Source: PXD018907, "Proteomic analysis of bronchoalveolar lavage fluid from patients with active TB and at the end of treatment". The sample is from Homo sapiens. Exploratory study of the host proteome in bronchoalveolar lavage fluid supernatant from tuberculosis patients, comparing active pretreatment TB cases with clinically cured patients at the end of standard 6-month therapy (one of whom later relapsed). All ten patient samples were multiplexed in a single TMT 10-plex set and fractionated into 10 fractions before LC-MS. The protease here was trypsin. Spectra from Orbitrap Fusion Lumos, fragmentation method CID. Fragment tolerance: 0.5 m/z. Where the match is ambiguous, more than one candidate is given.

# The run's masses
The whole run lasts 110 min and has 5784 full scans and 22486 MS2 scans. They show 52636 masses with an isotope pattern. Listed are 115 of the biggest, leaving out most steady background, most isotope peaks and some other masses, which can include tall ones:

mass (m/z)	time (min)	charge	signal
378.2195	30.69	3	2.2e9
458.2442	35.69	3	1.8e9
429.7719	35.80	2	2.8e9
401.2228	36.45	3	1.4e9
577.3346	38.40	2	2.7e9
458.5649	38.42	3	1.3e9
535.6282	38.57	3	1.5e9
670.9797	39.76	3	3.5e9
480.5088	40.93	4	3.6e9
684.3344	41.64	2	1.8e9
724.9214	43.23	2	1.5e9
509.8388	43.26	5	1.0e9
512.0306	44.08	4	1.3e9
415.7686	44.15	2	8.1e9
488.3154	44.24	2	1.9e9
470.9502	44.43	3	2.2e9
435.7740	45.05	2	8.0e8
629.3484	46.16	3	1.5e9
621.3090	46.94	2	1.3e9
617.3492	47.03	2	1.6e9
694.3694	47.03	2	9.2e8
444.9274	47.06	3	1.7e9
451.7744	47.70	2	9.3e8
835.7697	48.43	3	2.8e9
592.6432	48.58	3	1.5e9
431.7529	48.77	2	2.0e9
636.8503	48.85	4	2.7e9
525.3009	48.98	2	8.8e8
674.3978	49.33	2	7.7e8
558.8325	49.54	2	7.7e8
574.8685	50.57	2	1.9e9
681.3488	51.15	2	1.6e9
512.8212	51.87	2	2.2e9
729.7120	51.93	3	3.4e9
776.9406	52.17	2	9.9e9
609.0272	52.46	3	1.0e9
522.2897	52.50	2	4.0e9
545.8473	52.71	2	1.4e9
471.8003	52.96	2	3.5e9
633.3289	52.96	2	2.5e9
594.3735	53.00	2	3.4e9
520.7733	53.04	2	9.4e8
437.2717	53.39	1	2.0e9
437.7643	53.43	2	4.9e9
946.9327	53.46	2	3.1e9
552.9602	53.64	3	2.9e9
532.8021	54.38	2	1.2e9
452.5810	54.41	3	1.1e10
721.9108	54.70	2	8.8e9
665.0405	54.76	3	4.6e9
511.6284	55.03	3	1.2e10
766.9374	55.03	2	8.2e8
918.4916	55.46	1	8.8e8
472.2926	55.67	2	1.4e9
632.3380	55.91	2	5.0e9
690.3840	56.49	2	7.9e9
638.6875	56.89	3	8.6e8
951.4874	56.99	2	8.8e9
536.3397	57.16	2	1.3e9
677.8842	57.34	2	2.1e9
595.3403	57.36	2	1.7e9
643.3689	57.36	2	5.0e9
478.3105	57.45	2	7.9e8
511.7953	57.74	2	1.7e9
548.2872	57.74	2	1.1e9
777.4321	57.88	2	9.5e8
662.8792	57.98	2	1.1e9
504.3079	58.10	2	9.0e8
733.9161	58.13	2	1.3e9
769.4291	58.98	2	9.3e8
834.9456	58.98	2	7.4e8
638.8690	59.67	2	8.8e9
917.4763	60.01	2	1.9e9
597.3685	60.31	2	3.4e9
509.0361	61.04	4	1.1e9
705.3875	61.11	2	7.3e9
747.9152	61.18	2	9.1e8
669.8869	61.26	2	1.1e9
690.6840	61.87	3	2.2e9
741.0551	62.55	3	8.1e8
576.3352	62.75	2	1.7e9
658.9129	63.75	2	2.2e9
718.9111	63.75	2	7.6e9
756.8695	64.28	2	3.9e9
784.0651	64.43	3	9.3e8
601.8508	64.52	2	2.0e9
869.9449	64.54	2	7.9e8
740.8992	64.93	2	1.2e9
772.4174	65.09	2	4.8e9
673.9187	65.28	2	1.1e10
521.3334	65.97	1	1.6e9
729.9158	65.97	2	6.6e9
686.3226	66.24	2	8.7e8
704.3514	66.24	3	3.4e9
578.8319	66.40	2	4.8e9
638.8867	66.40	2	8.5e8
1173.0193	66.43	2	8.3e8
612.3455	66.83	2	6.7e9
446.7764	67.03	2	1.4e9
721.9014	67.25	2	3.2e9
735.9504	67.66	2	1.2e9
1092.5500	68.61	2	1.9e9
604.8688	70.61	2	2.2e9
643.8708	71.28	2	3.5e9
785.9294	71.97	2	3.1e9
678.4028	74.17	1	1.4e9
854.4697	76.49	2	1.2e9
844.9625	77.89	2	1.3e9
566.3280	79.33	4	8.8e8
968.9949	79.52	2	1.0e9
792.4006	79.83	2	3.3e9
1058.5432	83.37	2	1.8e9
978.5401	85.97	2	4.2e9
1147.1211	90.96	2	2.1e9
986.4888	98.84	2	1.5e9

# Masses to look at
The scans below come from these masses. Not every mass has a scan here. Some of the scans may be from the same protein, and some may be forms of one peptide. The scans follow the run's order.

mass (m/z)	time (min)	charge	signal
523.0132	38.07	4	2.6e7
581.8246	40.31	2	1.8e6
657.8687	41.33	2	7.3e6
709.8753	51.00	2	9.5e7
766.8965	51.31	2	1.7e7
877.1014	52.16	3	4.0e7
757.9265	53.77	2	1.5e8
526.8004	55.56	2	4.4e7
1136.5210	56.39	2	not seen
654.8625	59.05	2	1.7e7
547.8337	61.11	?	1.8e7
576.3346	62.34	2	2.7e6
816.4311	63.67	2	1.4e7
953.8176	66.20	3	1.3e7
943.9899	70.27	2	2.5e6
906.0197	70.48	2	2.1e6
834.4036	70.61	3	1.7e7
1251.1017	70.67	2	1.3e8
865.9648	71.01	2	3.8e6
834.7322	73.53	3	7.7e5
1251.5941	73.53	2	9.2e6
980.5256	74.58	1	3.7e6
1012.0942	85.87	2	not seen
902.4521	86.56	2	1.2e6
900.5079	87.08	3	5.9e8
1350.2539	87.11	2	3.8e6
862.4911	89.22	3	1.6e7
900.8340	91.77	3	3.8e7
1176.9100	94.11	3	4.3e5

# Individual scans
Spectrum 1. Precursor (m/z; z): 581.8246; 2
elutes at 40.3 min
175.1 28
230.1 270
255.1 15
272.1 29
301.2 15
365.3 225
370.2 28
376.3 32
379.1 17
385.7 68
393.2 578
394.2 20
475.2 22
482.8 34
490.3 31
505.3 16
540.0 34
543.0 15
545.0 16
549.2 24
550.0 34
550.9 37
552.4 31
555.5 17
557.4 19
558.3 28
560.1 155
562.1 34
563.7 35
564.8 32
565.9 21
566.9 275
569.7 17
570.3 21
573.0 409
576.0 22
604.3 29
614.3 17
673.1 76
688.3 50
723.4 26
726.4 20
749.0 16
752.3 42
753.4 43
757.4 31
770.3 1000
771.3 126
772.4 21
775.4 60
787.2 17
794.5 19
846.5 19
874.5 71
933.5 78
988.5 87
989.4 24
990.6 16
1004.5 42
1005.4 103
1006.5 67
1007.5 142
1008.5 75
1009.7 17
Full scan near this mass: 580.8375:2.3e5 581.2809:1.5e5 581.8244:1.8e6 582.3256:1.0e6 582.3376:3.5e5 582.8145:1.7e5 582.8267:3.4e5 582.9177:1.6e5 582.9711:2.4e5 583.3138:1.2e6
Interpretation: (tmt)-YPPTSVNR
ID confidence: 0.99
Not ruled out: none
Source protein: Polymeric immunoglobulin receptor (PIGR, P01833)
Interpreted peaks: [(175.1, "y1"), (475.2, "y4"), (770.3, "y7"), (385.7, "y7²⁺"), (393.2, "b1"), (490.3, "b2"), (688.3, "b4"), (775.4, "b5"), (874.5, "b6"), (988.5, "b7"), (272.1, "y2-NH3"), (370.2, "y3-H2O"), (558.3, "y5-H2O"), (752.3, "y7-H2O"), (753.4, "y7-NH3"), (757.4, "b5-H2O"), (365.3, "a1"), (573.0, "p-H2O²⁺"), (394.2, "b1 M+1"), (771.3, "y7 M+1"), (989.4, "b7 M+1")]

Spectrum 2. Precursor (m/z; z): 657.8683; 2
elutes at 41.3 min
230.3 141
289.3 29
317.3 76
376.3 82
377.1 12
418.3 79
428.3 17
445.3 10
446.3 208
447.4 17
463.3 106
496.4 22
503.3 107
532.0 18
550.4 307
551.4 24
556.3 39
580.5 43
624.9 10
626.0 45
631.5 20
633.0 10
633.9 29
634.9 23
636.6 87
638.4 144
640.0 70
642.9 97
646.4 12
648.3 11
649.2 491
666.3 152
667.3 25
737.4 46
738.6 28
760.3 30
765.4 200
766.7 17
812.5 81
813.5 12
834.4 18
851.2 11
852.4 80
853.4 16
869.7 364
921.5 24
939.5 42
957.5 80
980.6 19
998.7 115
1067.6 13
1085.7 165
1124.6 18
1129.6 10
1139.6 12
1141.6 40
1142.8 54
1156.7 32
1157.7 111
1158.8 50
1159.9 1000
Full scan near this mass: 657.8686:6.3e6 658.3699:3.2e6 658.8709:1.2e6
Interpretation: (tmt)-SEGYVSSK(tmt)
ID confidence: 0.99
Not ruled out: none
Source protein: Polymeric immunoglobulin receptor (PIGR, P01833)
Interpreted peaks: [(376.3, "y1"), (463.3, "y2"), (550.4, "y3"), (812.5, "y5"), (869.7, "y6"), (998.7, "y7"), (317.3, "b1"), (446.3, "b2"), (503.3, "b3"), (666.3, "b4"), (765.4, "b5"), (852.4, "b6"), (939.5, "b7"), (428.3, "b2-H2O"), (648.3, "b4-H2O"), (921.5, "b7-H2O"), (289.3, "a1"), (418.3, "a2"), (638.4, "a4"), (737.4, "a5"), (649.2, "p-H2O²⁺"), (447.4, "b2 M+1"), (551.4, "y3 M+1"), (667.3, "b4 M+1"), (813.5, "y5 M+1"), (853.4, "b6 M+1")]

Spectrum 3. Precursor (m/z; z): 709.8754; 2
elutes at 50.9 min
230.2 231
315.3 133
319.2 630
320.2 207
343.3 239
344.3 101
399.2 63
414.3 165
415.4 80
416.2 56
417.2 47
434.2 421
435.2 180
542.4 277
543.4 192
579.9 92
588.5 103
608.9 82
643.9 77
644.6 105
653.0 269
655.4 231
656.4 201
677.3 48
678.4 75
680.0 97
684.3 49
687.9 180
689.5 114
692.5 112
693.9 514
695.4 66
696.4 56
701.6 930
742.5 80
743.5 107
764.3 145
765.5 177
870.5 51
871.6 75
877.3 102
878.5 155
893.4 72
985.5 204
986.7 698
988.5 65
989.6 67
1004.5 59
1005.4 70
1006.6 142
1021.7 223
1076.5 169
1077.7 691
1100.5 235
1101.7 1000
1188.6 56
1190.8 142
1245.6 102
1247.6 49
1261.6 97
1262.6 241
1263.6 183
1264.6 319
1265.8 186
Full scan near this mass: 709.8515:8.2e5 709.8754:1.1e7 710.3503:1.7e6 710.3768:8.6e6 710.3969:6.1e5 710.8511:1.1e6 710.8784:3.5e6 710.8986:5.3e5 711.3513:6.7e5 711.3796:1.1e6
Interpretation: (tmt)-IAQLSQDDSGR
ID confidence: 0.99
Not ruled out: none
Source protein: Polymeric immunoglobulin receptor (PIGR, P01833)
Interpreted peaks: [(319.2, "y3"), (434.2, "y4"), (677.3, "y6"), (764.3, "y7"), (877.3, "y8"), (1005.4, "y9"), (1076.5, "y10"), (343.3, "b1"), (414.3, "b2"), (542.4, "b3"), (655.4, "b4"), (742.5, "b5"), (870.5, "b6"), (985.5, "b7"), (1100.5, "b8"), (988.5, "y9-NH3"), (315.3, "a1")]

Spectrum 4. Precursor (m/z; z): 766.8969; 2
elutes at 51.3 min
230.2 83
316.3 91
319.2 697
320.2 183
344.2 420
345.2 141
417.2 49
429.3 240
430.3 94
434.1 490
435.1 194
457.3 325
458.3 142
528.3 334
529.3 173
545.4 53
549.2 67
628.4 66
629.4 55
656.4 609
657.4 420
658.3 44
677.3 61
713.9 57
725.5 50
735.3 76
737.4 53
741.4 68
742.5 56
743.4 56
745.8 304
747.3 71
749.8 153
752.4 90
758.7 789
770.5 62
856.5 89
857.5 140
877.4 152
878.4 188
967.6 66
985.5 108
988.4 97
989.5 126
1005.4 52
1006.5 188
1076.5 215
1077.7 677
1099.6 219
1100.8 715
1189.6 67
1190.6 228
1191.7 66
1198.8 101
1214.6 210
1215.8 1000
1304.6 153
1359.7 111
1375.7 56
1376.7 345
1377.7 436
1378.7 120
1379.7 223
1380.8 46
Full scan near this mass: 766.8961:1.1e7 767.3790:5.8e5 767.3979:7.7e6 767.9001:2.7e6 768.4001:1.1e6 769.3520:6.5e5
Compared with scan 3, the neutral mass is about 114.04 Da heavier. Recurring here: scan 3's y3, y4, y6, y8, y9 and y10. Shifted by that mass: that scan's b1 to 457.3 (b2 here), b2 to 528.3 (b3 here), b3 to 656.4 (b4 here), b5 to 856.5 (b6 here), b7 to 1099.6 (b8 here).
Interpretation: (tmt)-NIAQLSQDDSGR
ID confidence: 0.99
Not ruled out: none
Source protein: Polymeric immunoglobulin receptor (PIGR, P01833)
Interpreted peaks: [(319.2, "y3"), (434.1, "y4"), (549.2, "y5"), (677.3, "y6"), (877.4, "y8"), (1005.4, "y9"), (1076.5, "y10"), (1189.6, "y11"), (344.2, "b1"), (457.3, "b2"), (528.3, "b3"), (656.4, "b4"), (856.5, "b6"), (1099.6, "b8"), (1214.6, "b9"), (417.2, "y4-NH3"), (747.3, "y7-NH3"), (988.4, "y9-NH3"), (752.4, "b5-NH3"), (967.6, "b7-NH3"), (316.3, "a1"), (429.3, "a2"), (628.4, "a4"), (741.4, "a5"), (758.7, "p-NH3²⁺"), (435.1, "y4 M+1")]

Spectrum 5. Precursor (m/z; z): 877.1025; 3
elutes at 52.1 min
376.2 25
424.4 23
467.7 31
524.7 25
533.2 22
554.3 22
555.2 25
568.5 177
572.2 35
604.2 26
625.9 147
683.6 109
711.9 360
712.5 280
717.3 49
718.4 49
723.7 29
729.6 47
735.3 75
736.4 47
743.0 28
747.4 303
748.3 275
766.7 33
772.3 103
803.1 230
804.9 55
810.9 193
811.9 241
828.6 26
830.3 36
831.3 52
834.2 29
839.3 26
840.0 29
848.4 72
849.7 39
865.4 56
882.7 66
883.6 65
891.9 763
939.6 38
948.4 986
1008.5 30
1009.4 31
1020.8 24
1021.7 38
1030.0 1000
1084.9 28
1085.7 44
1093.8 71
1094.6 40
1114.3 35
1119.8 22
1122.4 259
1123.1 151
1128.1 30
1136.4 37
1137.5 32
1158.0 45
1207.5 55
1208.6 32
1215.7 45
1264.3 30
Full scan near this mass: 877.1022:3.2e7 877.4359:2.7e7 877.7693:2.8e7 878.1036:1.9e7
Interpretation: LSDAGQYLC(cam)QAGDDSNSNK(tmt)K(tmt)
ID confidence: 0.99
Not ruled out: none
Source protein: Polymeric immunoglobulin receptor (PIGR, P01833)
Interpreted peaks: [(376.2, "y1"), (625.9, "y7²⁺"), (683.6, "y8²⁺"), (711.9, "y9²⁺"), (747.4, "y10²⁺"), (811.9, "y11²⁺"), (948.4, "y13²⁺"), (1122.4, "y16²⁺"), (772.3, "y17³⁺"), (572.2, "b6"), (735.3, "b7"), (1008.5, "b9"), (1136.4, "b10"), (1207.5, "b11"), (554.3, "b6-H2O"), (555.2, "b6-NH3"), (717.3, "b7-H2O"), (831.3, "b8-NH3"), (568.5, "y6²⁺ or b10²⁺"), (891.9, "b17²⁺ or y12²⁺"), (1137.5, "b10 M+1"), (1208.6, "b11 M+1")]

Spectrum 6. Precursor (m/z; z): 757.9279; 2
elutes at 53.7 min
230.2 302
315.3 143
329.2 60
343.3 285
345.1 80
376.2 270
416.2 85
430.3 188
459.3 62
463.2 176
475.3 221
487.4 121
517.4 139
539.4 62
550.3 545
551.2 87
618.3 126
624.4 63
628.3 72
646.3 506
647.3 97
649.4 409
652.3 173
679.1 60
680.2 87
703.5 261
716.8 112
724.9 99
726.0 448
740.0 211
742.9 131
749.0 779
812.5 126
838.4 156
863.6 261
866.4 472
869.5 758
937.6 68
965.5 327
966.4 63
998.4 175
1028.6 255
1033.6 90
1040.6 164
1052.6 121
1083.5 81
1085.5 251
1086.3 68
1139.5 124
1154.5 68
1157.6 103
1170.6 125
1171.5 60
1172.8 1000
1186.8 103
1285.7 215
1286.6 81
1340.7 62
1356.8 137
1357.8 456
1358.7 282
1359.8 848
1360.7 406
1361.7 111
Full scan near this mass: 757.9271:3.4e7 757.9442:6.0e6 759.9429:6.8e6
Against scan 2, this peptide measures about 200.12 Da heavier. Shared peaks include scan 2's y1, y2, y3, y5, y6 and y7. Shifted by that mass: that scan's b1 to 517.4 (b3 here), b2 to 646.3 (b4 here), b3 to 703.5 (b5 here), b4 to 866.4 (b6 here), b5 to 965.5 (b7 here).
Interpretation: (tmt)-ISSEGYVSSK(tmt)
ID confidence: 0.99
Not ruled out: none
Source protein: Polymeric immunoglobulin receptor (PIGR, P01833)
Interpreted peaks: [(376.2, "y1"), (463.2, "y2"), (550.3, "y3"), (649.4, "y4"), (812.5, "y5"), (869.5, "y6"), (998.4, "y7"), (1085.5, "y8"), (1172.8, "y9"), (343.3, "b1"), (430.3, "b2"), (517.4, "b3"), (646.3, "b4"), (703.5, "b5"), (866.4, "b6"), (965.5, "b7"), (1052.6, "b8"), (1139.5, "b9"), (1154.5, "y9-H2O"), (628.3, "b4-H2O"), (315.3, "a1"), (618.3, "a4"), (838.4, "a6"), (937.6, "a7"), (749.0, "p-H2O²⁺"), (551.2, "y3 M+1"), (647.3, "b4 M+1"), (966.4, "b7 M+1")]

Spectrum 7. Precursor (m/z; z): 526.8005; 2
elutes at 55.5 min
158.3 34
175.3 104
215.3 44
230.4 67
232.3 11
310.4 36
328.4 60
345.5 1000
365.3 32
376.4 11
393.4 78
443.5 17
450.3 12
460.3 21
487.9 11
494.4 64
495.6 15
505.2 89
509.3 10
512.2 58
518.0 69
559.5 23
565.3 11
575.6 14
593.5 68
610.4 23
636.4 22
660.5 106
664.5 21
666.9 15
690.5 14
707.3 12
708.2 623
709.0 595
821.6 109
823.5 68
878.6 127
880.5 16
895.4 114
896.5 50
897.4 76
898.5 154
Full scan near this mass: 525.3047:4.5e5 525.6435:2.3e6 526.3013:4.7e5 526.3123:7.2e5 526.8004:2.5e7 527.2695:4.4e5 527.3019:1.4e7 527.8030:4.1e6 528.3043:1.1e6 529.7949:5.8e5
Interpretation: (tmt)-YTVDLGR
ID confidence: 0.99
Not ruled out: none
Source protein: Polymeric immunoglobulin receptor (PIGR, P01833)
Interpreted peaks: [(175.3, "y1"), (232.3, "y2"), (345.5, "y3"), (460.3, "y4"), (559.5, "y5"), (660.5, "y6"), (393.4, "b1"), (494.4, "b2"), (593.5, "b3"), (821.6, "b5"), (878.6, "b6"), (158.3, "y1-NH3"), (215.3, "y2-NH3"), (328.4, "y3-NH3"), (690.5, "b4-H2O"), (365.3, "a1"), (518.0, "p-H2O²⁺"), (495.6, "b2 M+1")]

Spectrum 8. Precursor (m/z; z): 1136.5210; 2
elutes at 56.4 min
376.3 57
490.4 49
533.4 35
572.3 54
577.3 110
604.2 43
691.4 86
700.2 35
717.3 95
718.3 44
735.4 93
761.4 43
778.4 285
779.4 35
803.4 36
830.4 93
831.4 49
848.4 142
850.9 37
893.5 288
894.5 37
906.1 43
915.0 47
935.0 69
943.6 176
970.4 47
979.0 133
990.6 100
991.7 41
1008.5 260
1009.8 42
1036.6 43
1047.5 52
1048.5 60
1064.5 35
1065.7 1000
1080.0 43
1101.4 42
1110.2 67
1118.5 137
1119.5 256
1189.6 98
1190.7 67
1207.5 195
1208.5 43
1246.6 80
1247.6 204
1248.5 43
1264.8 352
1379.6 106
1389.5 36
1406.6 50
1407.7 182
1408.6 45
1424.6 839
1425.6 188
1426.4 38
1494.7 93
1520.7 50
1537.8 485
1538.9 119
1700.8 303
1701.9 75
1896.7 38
Relative to scan 5, this peptide measures about 357.26 Da lighter. The peaks in common include that scan's b6, b7, b11 and y1. Shifted by that mass, divided by the ion's charge: scan 5's y16²⁺ to 943.6 (y15²⁺ here).
Interpretation: LSDAGQYLC(cam)QAGDDSNSNK(tmt)
ID confidence: 0.99
Not ruled out: none
Source protein: Polymeric immunoglobulin receptor (PIGR, P01833)
Interpreted peaks: [(376.3, "y1"), (490.4, "y2"), (577.3, "y3"), (691.4, "y4"), (778.4, "y5"), (893.5, "y6"), (1065.7, "y8"), (1424.6, "y11"), (1537.8, "y12"), (1700.8, "y13"), (850.9, "y13²⁺"), (915.0, "y14²⁺"), (943.6, "y15²⁺"), (979.0, "y16²⁺"), (1036.6, "y17²⁺"), (1080.0, "y18²⁺"), (572.3, "b6"), (735.4, "b7"), (848.4, "b8"), (1207.5, "b11"), (1379.6, "b13"), (1494.7, "b14"), (1896.7, "b18"), (761.4, "y5-NH3"), (1047.5, "y8-H2O"), (1048.5, "y8-NH3"), (1406.6, "y11-H2O"), (1407.7, "y11-NH3"), (1520.7, "y12-NH3"), (717.3, "b7-H2O"), (830.4, "b8-H2O"), (1119.5, "b10-NH3"), (1189.6, "b11-H2O"), (990.6, "b9-H2O or y7-H2O"), (1008.5, "y7 or b9"), (1118.5, "b10-H2O or y9-H2O"), (1247.6, "b12-NH3 or y10-NH3"), (1264.8, "y10 or b12"), (779.4, "y5 M+1"), (894.5, "y6 M+1"), (1208.5, "b11 M+1"), (1408.6, "y11-NH3 M+1"), (1425.6, "y11 M+1"), (1538.9, "y12 M+1"), (1701.9, "y13 M+1")]

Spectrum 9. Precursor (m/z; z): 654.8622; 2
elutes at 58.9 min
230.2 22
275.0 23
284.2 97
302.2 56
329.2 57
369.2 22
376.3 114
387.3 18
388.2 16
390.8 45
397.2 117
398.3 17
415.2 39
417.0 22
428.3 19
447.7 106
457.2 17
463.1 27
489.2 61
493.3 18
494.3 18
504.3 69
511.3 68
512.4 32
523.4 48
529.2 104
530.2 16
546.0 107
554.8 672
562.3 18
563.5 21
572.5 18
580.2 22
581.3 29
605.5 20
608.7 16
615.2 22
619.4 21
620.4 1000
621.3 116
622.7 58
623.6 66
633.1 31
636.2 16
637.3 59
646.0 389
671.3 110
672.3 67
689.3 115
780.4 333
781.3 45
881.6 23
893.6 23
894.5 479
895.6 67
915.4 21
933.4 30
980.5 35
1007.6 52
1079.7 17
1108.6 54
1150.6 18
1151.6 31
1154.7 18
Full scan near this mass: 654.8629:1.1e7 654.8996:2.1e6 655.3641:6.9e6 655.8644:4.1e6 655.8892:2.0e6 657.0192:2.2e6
Interpretation: TVTINC(cam)PFK(tmt)
ID confidence: 0.99
Not ruled out: none
Source protein: Polymeric immunoglobulin receptor (PIGR, P01833)
Interpreted peaks: [(376.3, "y1"), (523.4, "y2"), (620.4, "y3"), (780.4, "y4"), (390.8, "y4²⁺"), (894.5, "y5"), (447.7, "y5²⁺"), (1007.6, "y6"), (504.3, "y6²⁺"), (1108.6, "y7"), (554.8, "y7²⁺"), (302.2, "b3"), (415.2, "b4"), (529.2, "b5"), (689.3, "b6"), (933.4, "b8"), (546.0, "y7-H2O²⁺"), (284.2, "b3-H2O"), (397.2, "b4-H2O"), (511.3, "b5-H2O"), (671.3, "b6-H2O"), (915.4, "b8-H2O"), (646.0, "p-H2O²⁺"), (530.2, "b5 M+1"), (621.3, "y3 M+1"), (781.3, "y4 M+1"), (895.6, "y5 M+1")]

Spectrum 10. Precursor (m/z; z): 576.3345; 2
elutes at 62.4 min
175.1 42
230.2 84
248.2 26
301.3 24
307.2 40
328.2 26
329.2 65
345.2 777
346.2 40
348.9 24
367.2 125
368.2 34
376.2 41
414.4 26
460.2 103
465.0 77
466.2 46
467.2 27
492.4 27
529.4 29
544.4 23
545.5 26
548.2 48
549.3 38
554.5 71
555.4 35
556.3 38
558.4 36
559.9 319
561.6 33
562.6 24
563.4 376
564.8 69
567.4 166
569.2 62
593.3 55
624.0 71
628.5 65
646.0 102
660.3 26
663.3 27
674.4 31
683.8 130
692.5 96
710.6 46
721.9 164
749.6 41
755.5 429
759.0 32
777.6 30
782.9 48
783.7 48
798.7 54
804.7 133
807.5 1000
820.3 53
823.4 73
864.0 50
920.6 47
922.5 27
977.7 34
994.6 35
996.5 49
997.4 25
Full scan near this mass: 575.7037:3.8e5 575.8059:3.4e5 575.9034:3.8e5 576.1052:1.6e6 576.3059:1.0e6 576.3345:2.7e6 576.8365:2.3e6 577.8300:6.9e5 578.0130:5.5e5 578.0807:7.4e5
Against scan 7, the neutral mass is about 99.07 Da heavier. The peaks in common include that scan's y1, y3, y4 and y6. Shifted by that mass: that scan's b1 to 492.4 (b2 here), b2 to 593.3 (b3 here), b3 to 692.5 (b4 here), b5 to 920.6 (b6 here), b6 to 977.7 (b7 here).
Interpretation: (tmt)-VYTVDLGR
ID confidence: 0.99
Not ruled out: none
Source protein: Polymeric immunoglobulin receptor (PIGR, P01833)
Interpreted peaks: [(175.1, "y1"), (345.2, "y3"), (460.2, "y4"), (660.3, "y6"), (823.4, "y7"), (329.2, "b1"), (492.4, "b2"), (593.3, "b3"), (692.5, "b4"), (807.5, "b5"), (920.6, "b6"), (977.7, "b7"), (328.2, "y3-NH3"), (674.4, "b4-H2O"), (301.3, "a1"), (567.4, "p-H2O²⁺")]

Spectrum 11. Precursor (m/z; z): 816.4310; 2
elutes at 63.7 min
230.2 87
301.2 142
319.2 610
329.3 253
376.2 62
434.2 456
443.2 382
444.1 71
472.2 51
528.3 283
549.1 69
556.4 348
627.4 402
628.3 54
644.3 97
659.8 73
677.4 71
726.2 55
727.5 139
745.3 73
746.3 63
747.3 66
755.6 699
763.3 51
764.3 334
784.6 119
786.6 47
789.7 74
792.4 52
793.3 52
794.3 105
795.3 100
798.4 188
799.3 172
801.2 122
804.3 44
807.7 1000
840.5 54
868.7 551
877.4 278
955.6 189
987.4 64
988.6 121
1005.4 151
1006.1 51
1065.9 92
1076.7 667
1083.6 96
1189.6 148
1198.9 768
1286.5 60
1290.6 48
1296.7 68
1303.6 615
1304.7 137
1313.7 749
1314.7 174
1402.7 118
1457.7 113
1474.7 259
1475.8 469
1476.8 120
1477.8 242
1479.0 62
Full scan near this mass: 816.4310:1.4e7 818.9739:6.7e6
Against scan 4, this peptide measures about 99.07 Da heavier. Recurring here: that scan's y3, y4, y5, y6, y8, y9, y10 and y11. Moved by the same mass: scan 4's b1 to 443.2 (b2 here), b2 to 556.4 (b3 here), b3 to 627.4 (b4 here), b4 to 755.6 (b5 here), b6 to 955.6 (b7 here).
Interpretation: (tmt)-VNIAQLSQDDSGR
ID confidence: 0.99
Not ruled out: none
Source protein: Polymeric immunoglobulin receptor (PIGR, P01833)
Interpreted peaks: [(319.2, "y3"), (434.2, "y4"), (549.1, "y5"), (677.4, "y6"), (764.3, "y7"), (877.4, "y8"), (1005.4, "y9"), (1076.7, "y10"), (1189.6, "y11"), (1303.6, "y12"), (329.3, "b1"), (443.2, "b2"), (556.4, "b3"), (627.4, "b4"), (755.6, "b5"), (868.7, "b6"), (955.6, "b7"), (1083.6, "b8"), (1313.7, "b10"), (1457.7, "b12"), (747.3, "y7-NH3"), (987.4, "y9-H2O"), (1286.5, "y12-NH3"), (1296.7, "b10-NH3"), (528.3, "a3"), (727.5, "a5"), (840.5, "a6"), (301.2, "a1 or y3-H2O"), (807.7, "p-H2O²⁺"), (444.1, "b2 M+1"), (628.3, "b4 M+1"), (1304.7, "y12 M+1"), (1314.7, "b10 M+1")]

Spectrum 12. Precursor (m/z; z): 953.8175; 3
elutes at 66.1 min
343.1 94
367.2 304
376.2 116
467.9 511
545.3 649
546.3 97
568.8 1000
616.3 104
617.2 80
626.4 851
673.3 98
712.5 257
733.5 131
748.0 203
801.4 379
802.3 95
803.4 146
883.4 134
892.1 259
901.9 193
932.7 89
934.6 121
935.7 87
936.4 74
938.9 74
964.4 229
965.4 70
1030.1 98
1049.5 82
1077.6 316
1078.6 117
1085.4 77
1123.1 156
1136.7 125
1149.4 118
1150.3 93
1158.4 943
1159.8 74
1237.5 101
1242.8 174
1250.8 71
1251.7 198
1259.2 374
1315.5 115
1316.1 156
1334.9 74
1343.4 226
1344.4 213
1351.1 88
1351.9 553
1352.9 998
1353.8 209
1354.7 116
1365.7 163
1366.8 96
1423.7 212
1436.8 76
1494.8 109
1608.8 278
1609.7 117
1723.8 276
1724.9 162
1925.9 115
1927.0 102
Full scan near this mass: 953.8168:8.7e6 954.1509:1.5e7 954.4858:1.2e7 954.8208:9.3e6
Interpretation: (tmt)-LSDAGQYLC(cam)QAGDDSN(deam)SNK(tmt)K(tmt)
ID confidence: 0.60
Not ruled out: (tmt)-LSDAGQYLC(cam)QAGDDSNSN(deam)K(tmt)K(tmt) (0.35)
The peaks do not settle the modification site.
Source protein: Polymeric immunoglobulin receptor (PIGR, P01833)
Interpreted peaks, taking the likeliest candidate: [(376.2, "y1"), (733.5, "y2"), (367.2, "y2²⁺"), (934.6, "y4"), (467.9, "y4²⁺"), (1136.7, "y6"), (568.8, "y6²⁺"), (1251.7, "y7"), (626.4, "y7²⁺"), (1366.8, "y8"), (1423.7, "y9"), (712.5, "y9²⁺"), (1494.8, "y10"), (748.0, "y10²⁺"), (892.1, "y12²⁺"), (1030.1, "y14²⁺"), (1158.4, "y17²⁺"), (1259.2, "y19²⁺"), (545.3, "b3"), (616.3, "b4"), (673.3, "b5"), (801.4, "b6"), (964.4, "b7"), (1077.6, "b8"), (1237.5, "b9"), (1365.7, "b10"), (1436.8, "b11"), (1608.8, "b13"), (1723.8, "b14"), (1925.9, "b16"), (1242.8, "b19²⁺"), (883.4, "y12-NH3²⁺ or y12-H2O²⁺"), (1049.5, "y5 or a8"), (546.3, "b3 M+1"), (802.3, "b6 M+1"), (935.7, "y4 M+1"), (965.4, "b7 M+1"), (1078.6, "b8 M+1"), (1609.7, "b13 M+1"), (1724.9, "b14 M+1"), (1927.0, "b16 M+1")]

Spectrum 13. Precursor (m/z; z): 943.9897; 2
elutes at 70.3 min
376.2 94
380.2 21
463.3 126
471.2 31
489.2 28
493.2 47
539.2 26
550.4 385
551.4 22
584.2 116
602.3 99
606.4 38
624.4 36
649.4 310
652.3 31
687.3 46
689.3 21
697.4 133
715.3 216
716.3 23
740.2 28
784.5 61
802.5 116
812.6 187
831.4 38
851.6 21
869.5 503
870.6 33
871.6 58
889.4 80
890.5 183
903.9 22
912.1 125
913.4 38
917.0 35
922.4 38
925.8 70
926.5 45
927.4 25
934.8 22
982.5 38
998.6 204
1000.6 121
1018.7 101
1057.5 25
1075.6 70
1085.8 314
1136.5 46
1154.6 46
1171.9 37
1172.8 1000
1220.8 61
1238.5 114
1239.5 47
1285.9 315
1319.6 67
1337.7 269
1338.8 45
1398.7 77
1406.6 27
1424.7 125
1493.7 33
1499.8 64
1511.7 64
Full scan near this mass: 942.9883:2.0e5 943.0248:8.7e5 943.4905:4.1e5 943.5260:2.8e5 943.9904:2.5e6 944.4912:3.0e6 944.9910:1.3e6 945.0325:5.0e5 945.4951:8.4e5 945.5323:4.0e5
Relative to scan 6, the neutral mass is about 372.12 Da heavier. Shared peaks include that scan's y2, y3, y4, y5, y6, y7, y8 and y9. Moved by the same mass: that scan's b1 to 715.3 (b7 here), b2 to 802.5 (b8 here), b3 to 889.4 (b9 here), b4 to 1018.7 (b10 here), b5 to 1075.6 (b11 here).
Interpretation: GGC(cam)ITLISSEGYVSSK(tmt)
ID confidence: 0.99
Not ruled out: none
Source protein: Polymeric immunoglobulin receptor (PIGR, P01833)
Interpreted peaks: [(376.2, "y1"), (463.3, "y2"), (550.4, "y3"), (649.4, "y4"), (812.6, "y5"), (869.5, "y6"), (998.6, "y7"), (1085.8, "y8"), (1172.8, "y9"), (1285.9, "y10"), (1398.7, "y11"), (1499.8, "y12"), (489.2, "b5"), (602.3, "b6"), (715.3, "b7"), (802.5, "b8"), (889.4, "b9"), (1018.7, "b10"), (1075.6, "b11"), (1238.5, "b12"), (1337.7, "b13"), (1424.7, "b14"), (1511.7, "b15"), (851.6, "y6-H2O"), (1154.6, "y9-H2O"), (471.2, "b5-H2O"), (584.2, "b6-H2O"), (697.4, "b7-H2O"), (784.5, "b8-H2O"), (871.6, "b9-H2O"), (1000.6, "b10-H2O"), (1057.5, "b11-H2O"), (1220.8, "b12-H2O"), (1319.6, "b13-H2O"), (1406.6, "b14-H2O"), (1493.7, "b15-H2O"), (687.3, "a7"), (551.4, "y3 M+1"), (716.3, "b7 M+1"), (870.6, "y6 M+1"), (1239.5, "b12 M+1"), (1338.8, "b13 M+1")]

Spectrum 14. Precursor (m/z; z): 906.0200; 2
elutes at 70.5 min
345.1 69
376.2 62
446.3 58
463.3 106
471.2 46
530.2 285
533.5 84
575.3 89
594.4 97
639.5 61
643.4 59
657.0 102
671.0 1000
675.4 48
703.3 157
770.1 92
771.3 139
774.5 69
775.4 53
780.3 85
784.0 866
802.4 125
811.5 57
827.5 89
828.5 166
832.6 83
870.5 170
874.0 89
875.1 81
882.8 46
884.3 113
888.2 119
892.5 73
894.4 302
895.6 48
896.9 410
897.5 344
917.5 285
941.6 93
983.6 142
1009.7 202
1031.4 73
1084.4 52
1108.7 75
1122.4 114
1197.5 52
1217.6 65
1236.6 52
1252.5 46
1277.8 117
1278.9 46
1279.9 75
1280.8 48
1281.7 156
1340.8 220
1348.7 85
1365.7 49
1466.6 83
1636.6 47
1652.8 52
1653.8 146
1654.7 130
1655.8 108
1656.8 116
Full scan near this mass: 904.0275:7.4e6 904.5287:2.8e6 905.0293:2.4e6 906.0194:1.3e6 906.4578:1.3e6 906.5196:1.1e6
Interpretation: (tmt)-NADLQVLK(tmt)PEPE
ID confidence: 0.99
Not ruled out: none
Source protein: Polymeric immunoglobulin receptor (PIGR, P01833)
Interpreted peaks: [(471.2, "y4"), (828.5, "y5"), (941.6, "y6"), (1281.7, "y9"), (530.2, "b3"), (643.4, "b4"), (771.3, "b5"), (870.5, "b6"), (983.6, "b7"), (1340.8, "b8"), (671.0, "b8²⁺"), (784.0, "b10²⁺"), (832.6, "b11²⁺"), (811.5, "y5-NH3"), (896.9, "p-H2O²⁺")]

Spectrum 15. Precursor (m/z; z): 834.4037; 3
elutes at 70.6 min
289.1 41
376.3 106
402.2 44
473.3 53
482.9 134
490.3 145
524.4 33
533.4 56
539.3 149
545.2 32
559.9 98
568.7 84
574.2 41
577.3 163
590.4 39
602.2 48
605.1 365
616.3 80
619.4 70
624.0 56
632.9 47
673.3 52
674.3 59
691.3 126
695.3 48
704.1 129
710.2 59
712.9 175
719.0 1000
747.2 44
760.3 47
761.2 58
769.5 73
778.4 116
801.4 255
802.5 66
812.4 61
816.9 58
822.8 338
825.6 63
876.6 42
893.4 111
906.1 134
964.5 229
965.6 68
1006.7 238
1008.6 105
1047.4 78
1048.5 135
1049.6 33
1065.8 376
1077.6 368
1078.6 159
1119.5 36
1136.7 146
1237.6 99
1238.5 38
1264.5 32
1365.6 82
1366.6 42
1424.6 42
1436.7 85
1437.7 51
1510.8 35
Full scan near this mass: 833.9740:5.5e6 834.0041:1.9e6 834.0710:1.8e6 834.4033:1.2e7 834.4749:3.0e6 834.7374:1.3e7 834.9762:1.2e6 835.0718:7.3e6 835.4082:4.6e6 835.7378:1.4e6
Compared with scan 8, this peptide measures about 229.16 Da heavier. The peaks in common include that scan's y1, y2, y3, y4, y5, y6 and y11. Moved by the same mass: scan 8's b6 to 801.4, b7 to 964.5, b8 to 1077.6, b11 to 1436.7.
Interpretation: (tmt)-LSDAGQYLC(cam)QAGDDSNSNK(tmt)
ID confidence: 0.99
Not ruled out: none
Source protein: Polymeric immunoglobulin receptor (PIGR, P01833)
Interpreted peaks: [(376.3, "y1"), (490.3, "y2"), (577.3, "y3"), (289.1, "y3²⁺"), (691.3, "y4"), (778.4, "y5"), (893.4, "y6"), (1008.6, "y7"), (533.4, "y8²⁺"), (568.7, "y9²⁺"), (1264.5, "y10"), (632.9, "y10²⁺"), (1424.6, "y11"), (712.9, "y11²⁺"), (769.5, "y12²⁺"), (545.2, "b3"), (616.3, "b4"), (801.4, "b6"), (964.5, "b7"), (482.9, "b7²⁺"), (1077.6, "b8"), (539.3, "b8²⁺"), (1237.6, "b9"), (619.4, "b9²⁺"), (1365.6, "b10"), (1436.7, "b11"), (719.0, "b11²⁺"), (1006.7, "b17²⁺"), (473.3, "y2-NH3"), (1047.4, "y8-H2O"), (1048.5, "y8-NH3"), (1119.5, "y9-NH3"), (559.9, "y9-H2O²⁺"), (402.2, "a2"), (906.1, "b15²⁺ or y14-H2O²⁺"), (802.5, "b6 M+1"), (965.6, "b7 M+1"), (1049.6, "y8-NH3 M+1"), (1078.6, "b8 M+1"), (1238.5, "b9 M+1"), (1366.6, "b10 M+1"), (1437.7, "b11 M+1")]

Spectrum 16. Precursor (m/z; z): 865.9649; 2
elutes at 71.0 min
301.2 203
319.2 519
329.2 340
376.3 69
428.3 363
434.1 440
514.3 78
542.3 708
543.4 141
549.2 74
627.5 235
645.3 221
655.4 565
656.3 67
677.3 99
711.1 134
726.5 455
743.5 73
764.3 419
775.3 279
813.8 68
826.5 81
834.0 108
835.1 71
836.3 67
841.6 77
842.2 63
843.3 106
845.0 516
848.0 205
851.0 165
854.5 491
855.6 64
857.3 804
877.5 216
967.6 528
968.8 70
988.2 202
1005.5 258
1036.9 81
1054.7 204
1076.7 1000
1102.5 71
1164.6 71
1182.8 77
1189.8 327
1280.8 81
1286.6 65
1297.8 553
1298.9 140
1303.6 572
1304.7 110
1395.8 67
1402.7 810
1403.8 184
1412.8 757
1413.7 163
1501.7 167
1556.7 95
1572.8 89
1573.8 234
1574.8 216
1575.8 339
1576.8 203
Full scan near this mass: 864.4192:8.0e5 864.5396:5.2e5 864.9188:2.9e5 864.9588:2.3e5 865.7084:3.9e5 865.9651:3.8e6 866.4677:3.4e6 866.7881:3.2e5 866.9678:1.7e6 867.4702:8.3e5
Relative to scan 11, this peptide measures about 99.07 Da heavier. Shared peaks include scan 11's y3, y4, y5, y6, y7, y8, y9 and y12. Shifted by that mass: that scan's b2 to 542.3 (b3 here), b3 to 655.4 (b4 here), b4 to 726.5 (b5 here), b5 to 854.5 (b6 here), b6 to 967.6 (b7 here).
Interpretation: (tmt)-VVNIAQLSQDDSGR
ID confidence: 0.99
Not ruled out: none
Source protein: Polymeric immunoglobulin receptor (PIGR, P01833)
Interpreted peaks: [(319.2, "y3"), (434.1, "y4"), (549.2, "y5"), (677.3, "y6"), (764.3, "y7"), (877.5, "y8"), (1005.5, "y9"), (1303.6, "y12"), (1402.7, "y13"), (329.2, "b1"), (428.3, "b2"), (542.3, "b3"), (655.4, "b4"), (726.5, "b5"), (854.5, "b6"), (967.6, "b7"), (1054.7, "b8"), (1182.8, "b9"), (1297.8, "b10"), (1412.8, "b11"), (1556.7, "b13"), (1286.6, "y12-NH3"), (1164.6, "b9-H2O"), (1280.8, "b10-NH3"), (1395.8, "b11-NH3"), (301.2, "a1"), (514.3, "a3"), (627.5, "a4"), (826.5, "a6"), (857.3, "p-H2O²⁺"), (543.4, "b3 M+1"), (656.3, "b4 M+1"), (855.6, "b6 M+1"), (968.8, "b7 M+1"), (1298.9, "b10 M+1"), (1304.7, "y12 M+1"), (1403.8, "y13 M+1"), (1413.7, "b11 M+1")]

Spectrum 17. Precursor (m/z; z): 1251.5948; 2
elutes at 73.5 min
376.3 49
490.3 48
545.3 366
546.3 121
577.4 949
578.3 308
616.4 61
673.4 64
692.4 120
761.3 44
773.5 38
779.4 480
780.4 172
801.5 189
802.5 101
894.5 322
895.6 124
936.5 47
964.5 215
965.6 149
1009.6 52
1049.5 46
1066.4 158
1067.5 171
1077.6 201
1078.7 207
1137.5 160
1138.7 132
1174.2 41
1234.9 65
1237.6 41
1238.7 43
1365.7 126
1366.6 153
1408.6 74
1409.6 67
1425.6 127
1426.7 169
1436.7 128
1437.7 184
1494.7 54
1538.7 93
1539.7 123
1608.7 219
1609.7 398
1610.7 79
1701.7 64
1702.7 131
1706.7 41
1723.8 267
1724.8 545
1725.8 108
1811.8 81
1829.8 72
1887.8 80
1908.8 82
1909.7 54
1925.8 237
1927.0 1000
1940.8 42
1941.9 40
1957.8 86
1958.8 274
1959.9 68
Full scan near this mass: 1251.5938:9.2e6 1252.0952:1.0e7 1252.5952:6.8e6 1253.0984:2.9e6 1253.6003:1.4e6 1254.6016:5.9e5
Against scan 15, the neutral mass is about 0.99 Da heavier. Recurring here: that scan's b7, b8, b9, b10, b11, y1, y2 and y3.
Interpretation: (tmt)-LSDAGQYLC(cam)QAGDDSN(deam)SNK(tmt)
ID confidence: 0.99
Not ruled out: none
Source protein: Polymeric immunoglobulin receptor (PIGR, P01833)
Interpreted peaks: [(376.3, "y1"), (490.3, "y2"), (577.4, "y3"), (692.4, "y4"), (779.4, "y5"), (894.5, "y6"), (1009.6, "y7"), (1066.4, "y8"), (1137.5, "y9"), (1425.6, "y11"), (1538.7, "y12"), (1701.7, "y13"), (1829.8, "y14"), (1957.8, "y16"), (545.3, "b3"), (616.4, "b4"), (673.4, "b5"), (801.5, "b6"), (964.5, "b7"), (1077.6, "b8"), (1237.6, "b9"), (1365.7, "b10"), (1436.7, "b11"), (1608.7, "b13"), (1723.8, "b14"), (1925.8, "b16"), (1408.6, "y11-NH3"), (1811.8, "y14-H2O"), (1940.8, "y16-NH3"), (1706.7, "b14-NH3"), (1908.8, "b16-NH3"), (773.5, "a6"), (936.5, "a7"), (546.3, "b3 M+1"), (578.3, "y3 M+1"), (780.4, "y5 M+1"), (802.5, "b6 M+1"), (895.6, "y6 M+1"), (965.6, "b7 M+1"), (1138.7, "y9 M+1"), (1409.6, "y11-NH3 M+1"), (1909.7, "b16-NH3 M+1"), (1941.9, "y16-NH3 M+1")]

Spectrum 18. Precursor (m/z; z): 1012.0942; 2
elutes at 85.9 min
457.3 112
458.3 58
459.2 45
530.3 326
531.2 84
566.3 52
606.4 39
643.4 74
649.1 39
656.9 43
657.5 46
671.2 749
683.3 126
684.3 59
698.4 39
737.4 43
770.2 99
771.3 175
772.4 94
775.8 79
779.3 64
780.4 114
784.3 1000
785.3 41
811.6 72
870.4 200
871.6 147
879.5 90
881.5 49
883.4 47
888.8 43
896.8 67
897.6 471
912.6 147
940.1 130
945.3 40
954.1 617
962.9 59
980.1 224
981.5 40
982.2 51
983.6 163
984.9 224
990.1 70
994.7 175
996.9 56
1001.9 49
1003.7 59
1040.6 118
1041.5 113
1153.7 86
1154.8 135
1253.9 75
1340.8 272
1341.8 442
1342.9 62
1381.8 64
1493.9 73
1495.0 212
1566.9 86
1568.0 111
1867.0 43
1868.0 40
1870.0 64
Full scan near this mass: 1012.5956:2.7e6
Against scan 14, this peptide measures about 212.15 Da heavier. The peaks in common include that scan's b3, b4, b5, b6, b7, b8, b8²⁺ and b10²⁺. Shifted by that mass: scan 14's y4 to 683.3 (y6 here), y5 to 1040.6 (y7 here), y6 to 1153.7 (y8 here), y9 to 1493.9 (y11 here).
Interpretation: (tmt)-NADLQVLK(tmt)PEPELV
ID confidence: 0.99
Not ruled out: none
Source protein: Polymeric immunoglobulin receptor (PIGR, P01833)
Interpreted peaks: [(457.3, "y4"), (683.3, "y6"), (1040.6, "y7"), (1153.7, "y8"), (1493.9, "y11"), (530.3, "b3"), (643.4, "b4"), (771.3, "b5"), (870.4, "b6"), (983.6, "b7"), (1340.8, "b8"), (671.2, "b8²⁺"), (1566.9, "b10"), (784.3, "b10²⁺"), (531.2, "b3 M+1"), (684.3, "y6 M+1"), (772.4, "b5 M+1")]

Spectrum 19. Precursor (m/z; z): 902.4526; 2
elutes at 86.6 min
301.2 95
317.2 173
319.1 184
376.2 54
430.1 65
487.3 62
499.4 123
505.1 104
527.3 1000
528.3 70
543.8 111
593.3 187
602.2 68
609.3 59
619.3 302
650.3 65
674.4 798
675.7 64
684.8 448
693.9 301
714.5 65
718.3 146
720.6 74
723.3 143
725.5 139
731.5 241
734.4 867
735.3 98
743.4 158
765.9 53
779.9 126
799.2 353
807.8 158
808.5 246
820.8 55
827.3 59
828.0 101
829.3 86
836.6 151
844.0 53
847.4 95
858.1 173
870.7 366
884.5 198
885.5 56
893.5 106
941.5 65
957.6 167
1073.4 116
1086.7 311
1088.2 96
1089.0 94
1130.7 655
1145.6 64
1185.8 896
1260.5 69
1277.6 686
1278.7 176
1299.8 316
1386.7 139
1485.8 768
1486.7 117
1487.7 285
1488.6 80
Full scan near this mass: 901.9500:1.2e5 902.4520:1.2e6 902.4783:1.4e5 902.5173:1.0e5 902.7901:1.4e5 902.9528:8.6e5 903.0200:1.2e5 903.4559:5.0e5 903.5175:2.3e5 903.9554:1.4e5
Interpretation: (tmt)-SPIFGPEEVNSVEGN
ID confidence: 0.99
Not ruled out: none
Source protein: Polymeric immunoglobulin receptor (PIGR, P01833)
Interpreted peaks: [(319.1, "y3"), (505.1, "y5"), (619.3, "y6"), (718.3, "y7"), (847.4, "y8"), (1073.4, "y10"), (1130.7, "y11"), (1277.6, "y12"), (1487.7, "y14"), (317.2, "b1"), (527.3, "b3"), (674.4, "b4"), (731.5, "b5"), (957.6, "b7"), (1086.7, "b8"), (1185.8, "b9"), (1299.8, "b10"), (1386.7, "b11"), (1485.8, "b12"), (301.2, "y3-H2O"), (487.3, "y5-H2O"), (602.2, "y6-NH3"), (829.3, "y8-H2O"), (1260.5, "y12-NH3"), (714.5, "b5-NH3"), (499.4, "a3"), (893.5, "p-H2O²⁺"), (528.3, "b3 M+1"), (1278.7, "y12 M+1"), (1486.7, "b12 M+1"), (1488.6, "y14 M+1")]

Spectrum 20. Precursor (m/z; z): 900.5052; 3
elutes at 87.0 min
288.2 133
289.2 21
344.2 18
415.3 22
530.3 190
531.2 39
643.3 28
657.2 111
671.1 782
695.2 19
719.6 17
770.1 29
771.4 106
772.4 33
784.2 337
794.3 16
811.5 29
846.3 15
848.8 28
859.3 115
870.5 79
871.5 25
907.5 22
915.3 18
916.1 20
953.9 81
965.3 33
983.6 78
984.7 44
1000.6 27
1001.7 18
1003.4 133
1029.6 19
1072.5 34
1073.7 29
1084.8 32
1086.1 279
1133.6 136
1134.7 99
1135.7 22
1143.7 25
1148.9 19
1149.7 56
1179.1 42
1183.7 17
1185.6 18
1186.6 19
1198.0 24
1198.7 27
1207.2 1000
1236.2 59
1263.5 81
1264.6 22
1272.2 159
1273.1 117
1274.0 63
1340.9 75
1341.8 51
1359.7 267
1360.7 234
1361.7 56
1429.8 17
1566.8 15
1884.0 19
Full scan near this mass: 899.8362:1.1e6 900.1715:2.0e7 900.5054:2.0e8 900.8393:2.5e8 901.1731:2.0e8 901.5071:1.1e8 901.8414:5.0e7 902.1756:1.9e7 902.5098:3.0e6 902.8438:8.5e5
Against scan 18, this peptide measures about 676.32 Da heavier. Shared peaks include scan 18's b3, b4, b5, b6, b7, b8, b8²⁺ and b10²⁺. Moved by the same mass: that scan's y4 to 1133.6 (y9 here), y6 to 1359.7 (y11 here).
Interpretation: (tmt)-NADLQVLK(tmt)PEPELVYEDLR
ID confidence: 0.99
Not ruled out: none
Source protein: Polymeric immunoglobulin receptor (PIGR, P01833)
Interpreted peaks: [(288.2, "y2"), (907.5, "y7"), (1133.6, "y9"), (1359.7, "y11"), (859.3, "y12²⁺"), (965.3, "y14²⁺"), (1086.1, "y16²⁺"), (1179.1, "y18²⁺"), (344.2, "b1"), (415.3, "b2"), (530.3, "b3"), (643.3, "b4"), (771.4, "b5"), (870.5, "b6"), (983.6, "b7"), (1340.9, "b8"), (671.1, "b8²⁺"), (784.2, "b10²⁺"), (953.9, "b13²⁺"), (1003.4, "b14²⁺"), (1084.8, "b15²⁺"), (1263.5, "b18²⁺"), (531.2, "b3 M+1"), (772.4, "b5 M+1"), (871.5, "b6 M+1"), (984.7, "b7 M+1"), (1134.7, "y9 M+1"), (1341.8, "b8 M+1"), (1360.7, "y11 M+1")]

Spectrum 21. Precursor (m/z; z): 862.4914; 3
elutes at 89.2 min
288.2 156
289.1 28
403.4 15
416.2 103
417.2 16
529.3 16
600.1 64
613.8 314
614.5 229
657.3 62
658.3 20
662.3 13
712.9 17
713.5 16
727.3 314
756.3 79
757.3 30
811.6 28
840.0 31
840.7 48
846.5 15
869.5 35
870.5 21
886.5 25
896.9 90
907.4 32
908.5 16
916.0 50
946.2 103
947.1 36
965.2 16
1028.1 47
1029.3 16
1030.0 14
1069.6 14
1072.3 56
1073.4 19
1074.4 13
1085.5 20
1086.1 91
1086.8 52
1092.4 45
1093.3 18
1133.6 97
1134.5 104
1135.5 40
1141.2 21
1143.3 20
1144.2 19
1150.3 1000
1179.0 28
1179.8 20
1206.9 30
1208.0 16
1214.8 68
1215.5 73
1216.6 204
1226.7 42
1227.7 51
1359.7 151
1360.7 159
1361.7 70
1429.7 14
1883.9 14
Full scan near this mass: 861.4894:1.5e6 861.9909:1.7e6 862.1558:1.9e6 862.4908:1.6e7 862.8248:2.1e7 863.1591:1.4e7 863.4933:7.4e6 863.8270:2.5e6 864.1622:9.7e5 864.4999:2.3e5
Relative to scan 20, this peptide measures about 114.04 Da lighter. Recurring here: that scan's y2, y7, y9, y11 and y16²⁺. Moved by the same mass: scan 20's b3 to 416.2 (b2 here), b4 to 529.3 (b3 here), b5 to 657.3 (b4 here), b6 to 756.3 (b5 here), b7 to 869.5 (b6 here).
Interpretation: (tmt)-ADLQVLK(tmt)PEPELVYEDLR
ID confidence: 0.99
Not ruled out: none
Source protein: Polymeric immunoglobulin receptor (PIGR, P01833)
Interpreted peaks: [(288.2, "y2"), (907.4, "y7"), (1133.6, "y9"), (1359.7, "y11"), (916.0, "y13²⁺"), (1086.1, "y16²⁺"), (1143.3, "y17²⁺"), (416.2, "b2"), (529.3, "b3"), (657.3, "b4"), (756.3, "b5"), (869.5, "b6"), (1226.7, "b7"), (613.8, "b7²⁺"), (727.3, "b9²⁺"), (840.0, "b11²⁺"), (896.9, "b12²⁺"), (946.2, "b13²⁺"), (1028.1, "b14²⁺"), (1092.4, "b15²⁺"), (1134.5, "y17-NH3²⁺ or y17-H2O²⁺"), (417.2, "b2 M+1"), (658.3, "b4 M+1"), (757.3, "b5 M+1"), (870.5, "b6 M+1"), (908.5, "y7 M+1"), (1360.7, "y11 M+1")]

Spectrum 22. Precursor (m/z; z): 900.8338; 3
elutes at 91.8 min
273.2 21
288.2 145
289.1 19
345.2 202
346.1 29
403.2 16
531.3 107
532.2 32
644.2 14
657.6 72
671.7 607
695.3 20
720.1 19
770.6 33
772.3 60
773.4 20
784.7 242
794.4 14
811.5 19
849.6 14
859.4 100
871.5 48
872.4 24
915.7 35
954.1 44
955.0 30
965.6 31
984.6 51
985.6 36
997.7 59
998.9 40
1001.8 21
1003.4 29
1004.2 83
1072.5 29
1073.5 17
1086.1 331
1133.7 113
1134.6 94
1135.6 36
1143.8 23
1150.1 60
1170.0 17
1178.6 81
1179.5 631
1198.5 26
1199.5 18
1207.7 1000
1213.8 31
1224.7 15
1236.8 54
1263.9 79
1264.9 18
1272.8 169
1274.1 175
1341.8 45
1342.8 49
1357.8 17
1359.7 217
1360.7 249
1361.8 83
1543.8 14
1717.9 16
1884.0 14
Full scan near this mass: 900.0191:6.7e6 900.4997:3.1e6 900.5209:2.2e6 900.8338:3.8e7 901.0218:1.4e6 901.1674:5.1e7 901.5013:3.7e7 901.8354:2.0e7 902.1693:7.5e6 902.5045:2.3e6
Compared with scan 20, the neutral mass is about 0.99 Da heavier. Recurring here: scan 20's b10²⁺, b13²⁺, b18²⁺, y2, y9, y11, y12²⁺ and y16²⁺.
Interpretation: (tmt)-N(deam)ADLQVLK(tmt)PEPELVYEDLR
ID confidence: 0.98
Not ruled out: none
Source protein: Polymeric immunoglobulin receptor (PIGR, P01833)
Interpreted peaks: [(288.2, "y2"), (403.2, "y3"), (695.3, "y5"), (794.4, "y6"), (1133.7, "y9"), (1359.7, "y11"), (859.4, "y12²⁺"), (915.7, "y13²⁺"), (1086.1, "y16²⁺"), (1178.6, "y18²⁺"), (345.2, "b1"), (531.3, "b3"), (772.3, "b5"), (871.5, "b6"), (984.6, "b7"), (1341.8, "b8"), (671.7, "b8²⁺"), (784.7, "b10²⁺"), (954.1, "b13²⁺"), (1263.9, "b18²⁺"), (773.4, "b5 M+1"), (872.4, "b6 M+1"), (985.6, "b7 M+1"), (1134.6, "y9 M+1")]

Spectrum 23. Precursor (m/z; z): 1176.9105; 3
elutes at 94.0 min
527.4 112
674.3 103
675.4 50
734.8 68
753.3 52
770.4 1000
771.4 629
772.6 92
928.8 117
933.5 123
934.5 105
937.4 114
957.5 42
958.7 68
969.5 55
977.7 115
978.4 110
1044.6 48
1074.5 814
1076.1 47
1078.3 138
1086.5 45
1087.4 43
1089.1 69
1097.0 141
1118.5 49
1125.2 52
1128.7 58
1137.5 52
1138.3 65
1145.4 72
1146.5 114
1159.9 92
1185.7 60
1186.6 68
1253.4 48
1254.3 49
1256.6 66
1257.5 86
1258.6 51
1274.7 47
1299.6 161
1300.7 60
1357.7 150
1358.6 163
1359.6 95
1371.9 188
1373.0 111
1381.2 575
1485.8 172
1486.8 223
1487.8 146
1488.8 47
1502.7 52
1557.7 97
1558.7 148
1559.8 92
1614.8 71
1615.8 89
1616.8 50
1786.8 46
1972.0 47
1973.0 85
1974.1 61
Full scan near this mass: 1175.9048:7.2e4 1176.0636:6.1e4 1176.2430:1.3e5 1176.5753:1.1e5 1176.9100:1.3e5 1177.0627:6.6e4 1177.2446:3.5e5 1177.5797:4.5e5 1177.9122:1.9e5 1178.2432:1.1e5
Relative to scan 19, this peptide measures about 1724.82 Da heavier. Shared peaks include scan 19's b3, b4, b7, b9, b10 and b12.
Interpretation: (tmt)-SPIFGPEEVNSVEGNSVSITC(cam)YYPPTSVNR
ID confidence: 0.90
Not ruled out: none
Source protein: Polymeric immunoglobulin receptor (PIGR, P01833)
Interpreted peaks: [(770.4, "y7"), (933.5, "y8"), (1256.6, "y10"), (1357.7, "y11"), (1557.7, "y13"), (527.4, "b3"), (674.3, "b4"), (957.5, "b7"), (1185.7, "b9"), (1299.6, "b10"), (1485.8, "b12"), (1614.8, "b13"), (937.4, "b16²⁺"), (1972.0, "b17"), (753.3, "y7-NH3"), (977.7, "b17-H2O²⁺"), (1358.6, "a11"), (675.4, "b4 M+1"), (771.4, "y7 M+1"), (1300.7, "b10 M+1")]

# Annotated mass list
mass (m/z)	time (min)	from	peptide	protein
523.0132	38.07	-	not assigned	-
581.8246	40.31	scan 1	(tmt)-YPPTSVNR	PIGR
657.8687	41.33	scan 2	(tmt)-SEGYVSSK(tmt)	PIGR
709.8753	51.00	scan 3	(tmt)-IAQLSQDDSGR	PIGR
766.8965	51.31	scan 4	(tmt)-NIAQLSQDDSGR	PIGR
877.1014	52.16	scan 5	LSDAGQYLC(cam)QAGDDSNSNK(tmt)K(tmt)	PIGR
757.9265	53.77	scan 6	(tmt)-ISSEGYVSSK(tmt)	PIGR
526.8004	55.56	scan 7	(tmt)-YTVDLGR	PIGR
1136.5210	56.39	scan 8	LSDAGQYLC(cam)QAGDDSNSNK(tmt)	PIGR
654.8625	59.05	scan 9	TVTINC(cam)PFK(tmt)	PIGR
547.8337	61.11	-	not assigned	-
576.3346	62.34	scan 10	(tmt)-VYTVDLGR	PIGR
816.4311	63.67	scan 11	(tmt)-VNIAQLSQDDSGR	PIGR
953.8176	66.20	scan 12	(tmt)-LSDAGQYLC(cam)QAGDDSN(deam)SNK(tmt)K(tmt) (site uncertain)	PIGR
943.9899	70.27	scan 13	GGC(cam)ITLISSEGYVSSK(tmt)	PIGR
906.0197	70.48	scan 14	(tmt)-NADLQVLK(tmt)PEPE	PIGR
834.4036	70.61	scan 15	(tmt)-LSDAGQYLC(cam)QAGDDSNSNK(tmt)	PIGR
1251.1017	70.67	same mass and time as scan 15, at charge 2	(tmt)-LSDAGQYLC(cam)QAGDDSNSNK(tmt)	PIGR
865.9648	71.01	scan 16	(tmt)-VVNIAQLSQDDSGR	PIGR
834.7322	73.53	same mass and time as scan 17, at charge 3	(tmt)-LSDAGQYLC(cam)QAGDDSN(deam)SNK(tmt)	PIGR
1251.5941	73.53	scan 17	(tmt)-LSDAGQYLC(cam)QAGDDSN(deam)SNK(tmt)	PIGR
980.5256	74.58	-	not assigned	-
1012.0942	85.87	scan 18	(tmt)-NADLQVLK(tmt)PEPELV	PIGR
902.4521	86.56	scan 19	(tmt)-SPIFGPEEVNSVEGN	PIGR
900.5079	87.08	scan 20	(tmt)-NADLQVLK(tmt)PEPELVYEDLR	PIGR
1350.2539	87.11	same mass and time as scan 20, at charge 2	(tmt)-NADLQVLK(tmt)PEPELVYEDLR	PIGR
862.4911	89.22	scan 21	(tmt)-ADLQVLK(tmt)PEPELVYEDLR	PIGR
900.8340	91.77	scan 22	(tmt)-N(deam)ADLQVLK(tmt)PEPELVYEDLR	PIGR
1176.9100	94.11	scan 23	(tmt)-SPIFGPEEVNSVEGNSVSITC(cam)YYPPTSVNR	PIGR

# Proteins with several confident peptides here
- Scans 1, 2, 3, 4, 5, 6, 7, 8, 9, 10, 11, 12, 13, 14, 15, 16, 17, 18, 19, 20, 21, 22 and 23: 19 peptides of Polymeric immunoglobulin receptor (PIGR, P01833). These scans cover residues 20-49, 62-77, 94-107, 139-155 and 212-250 of its 764 residues.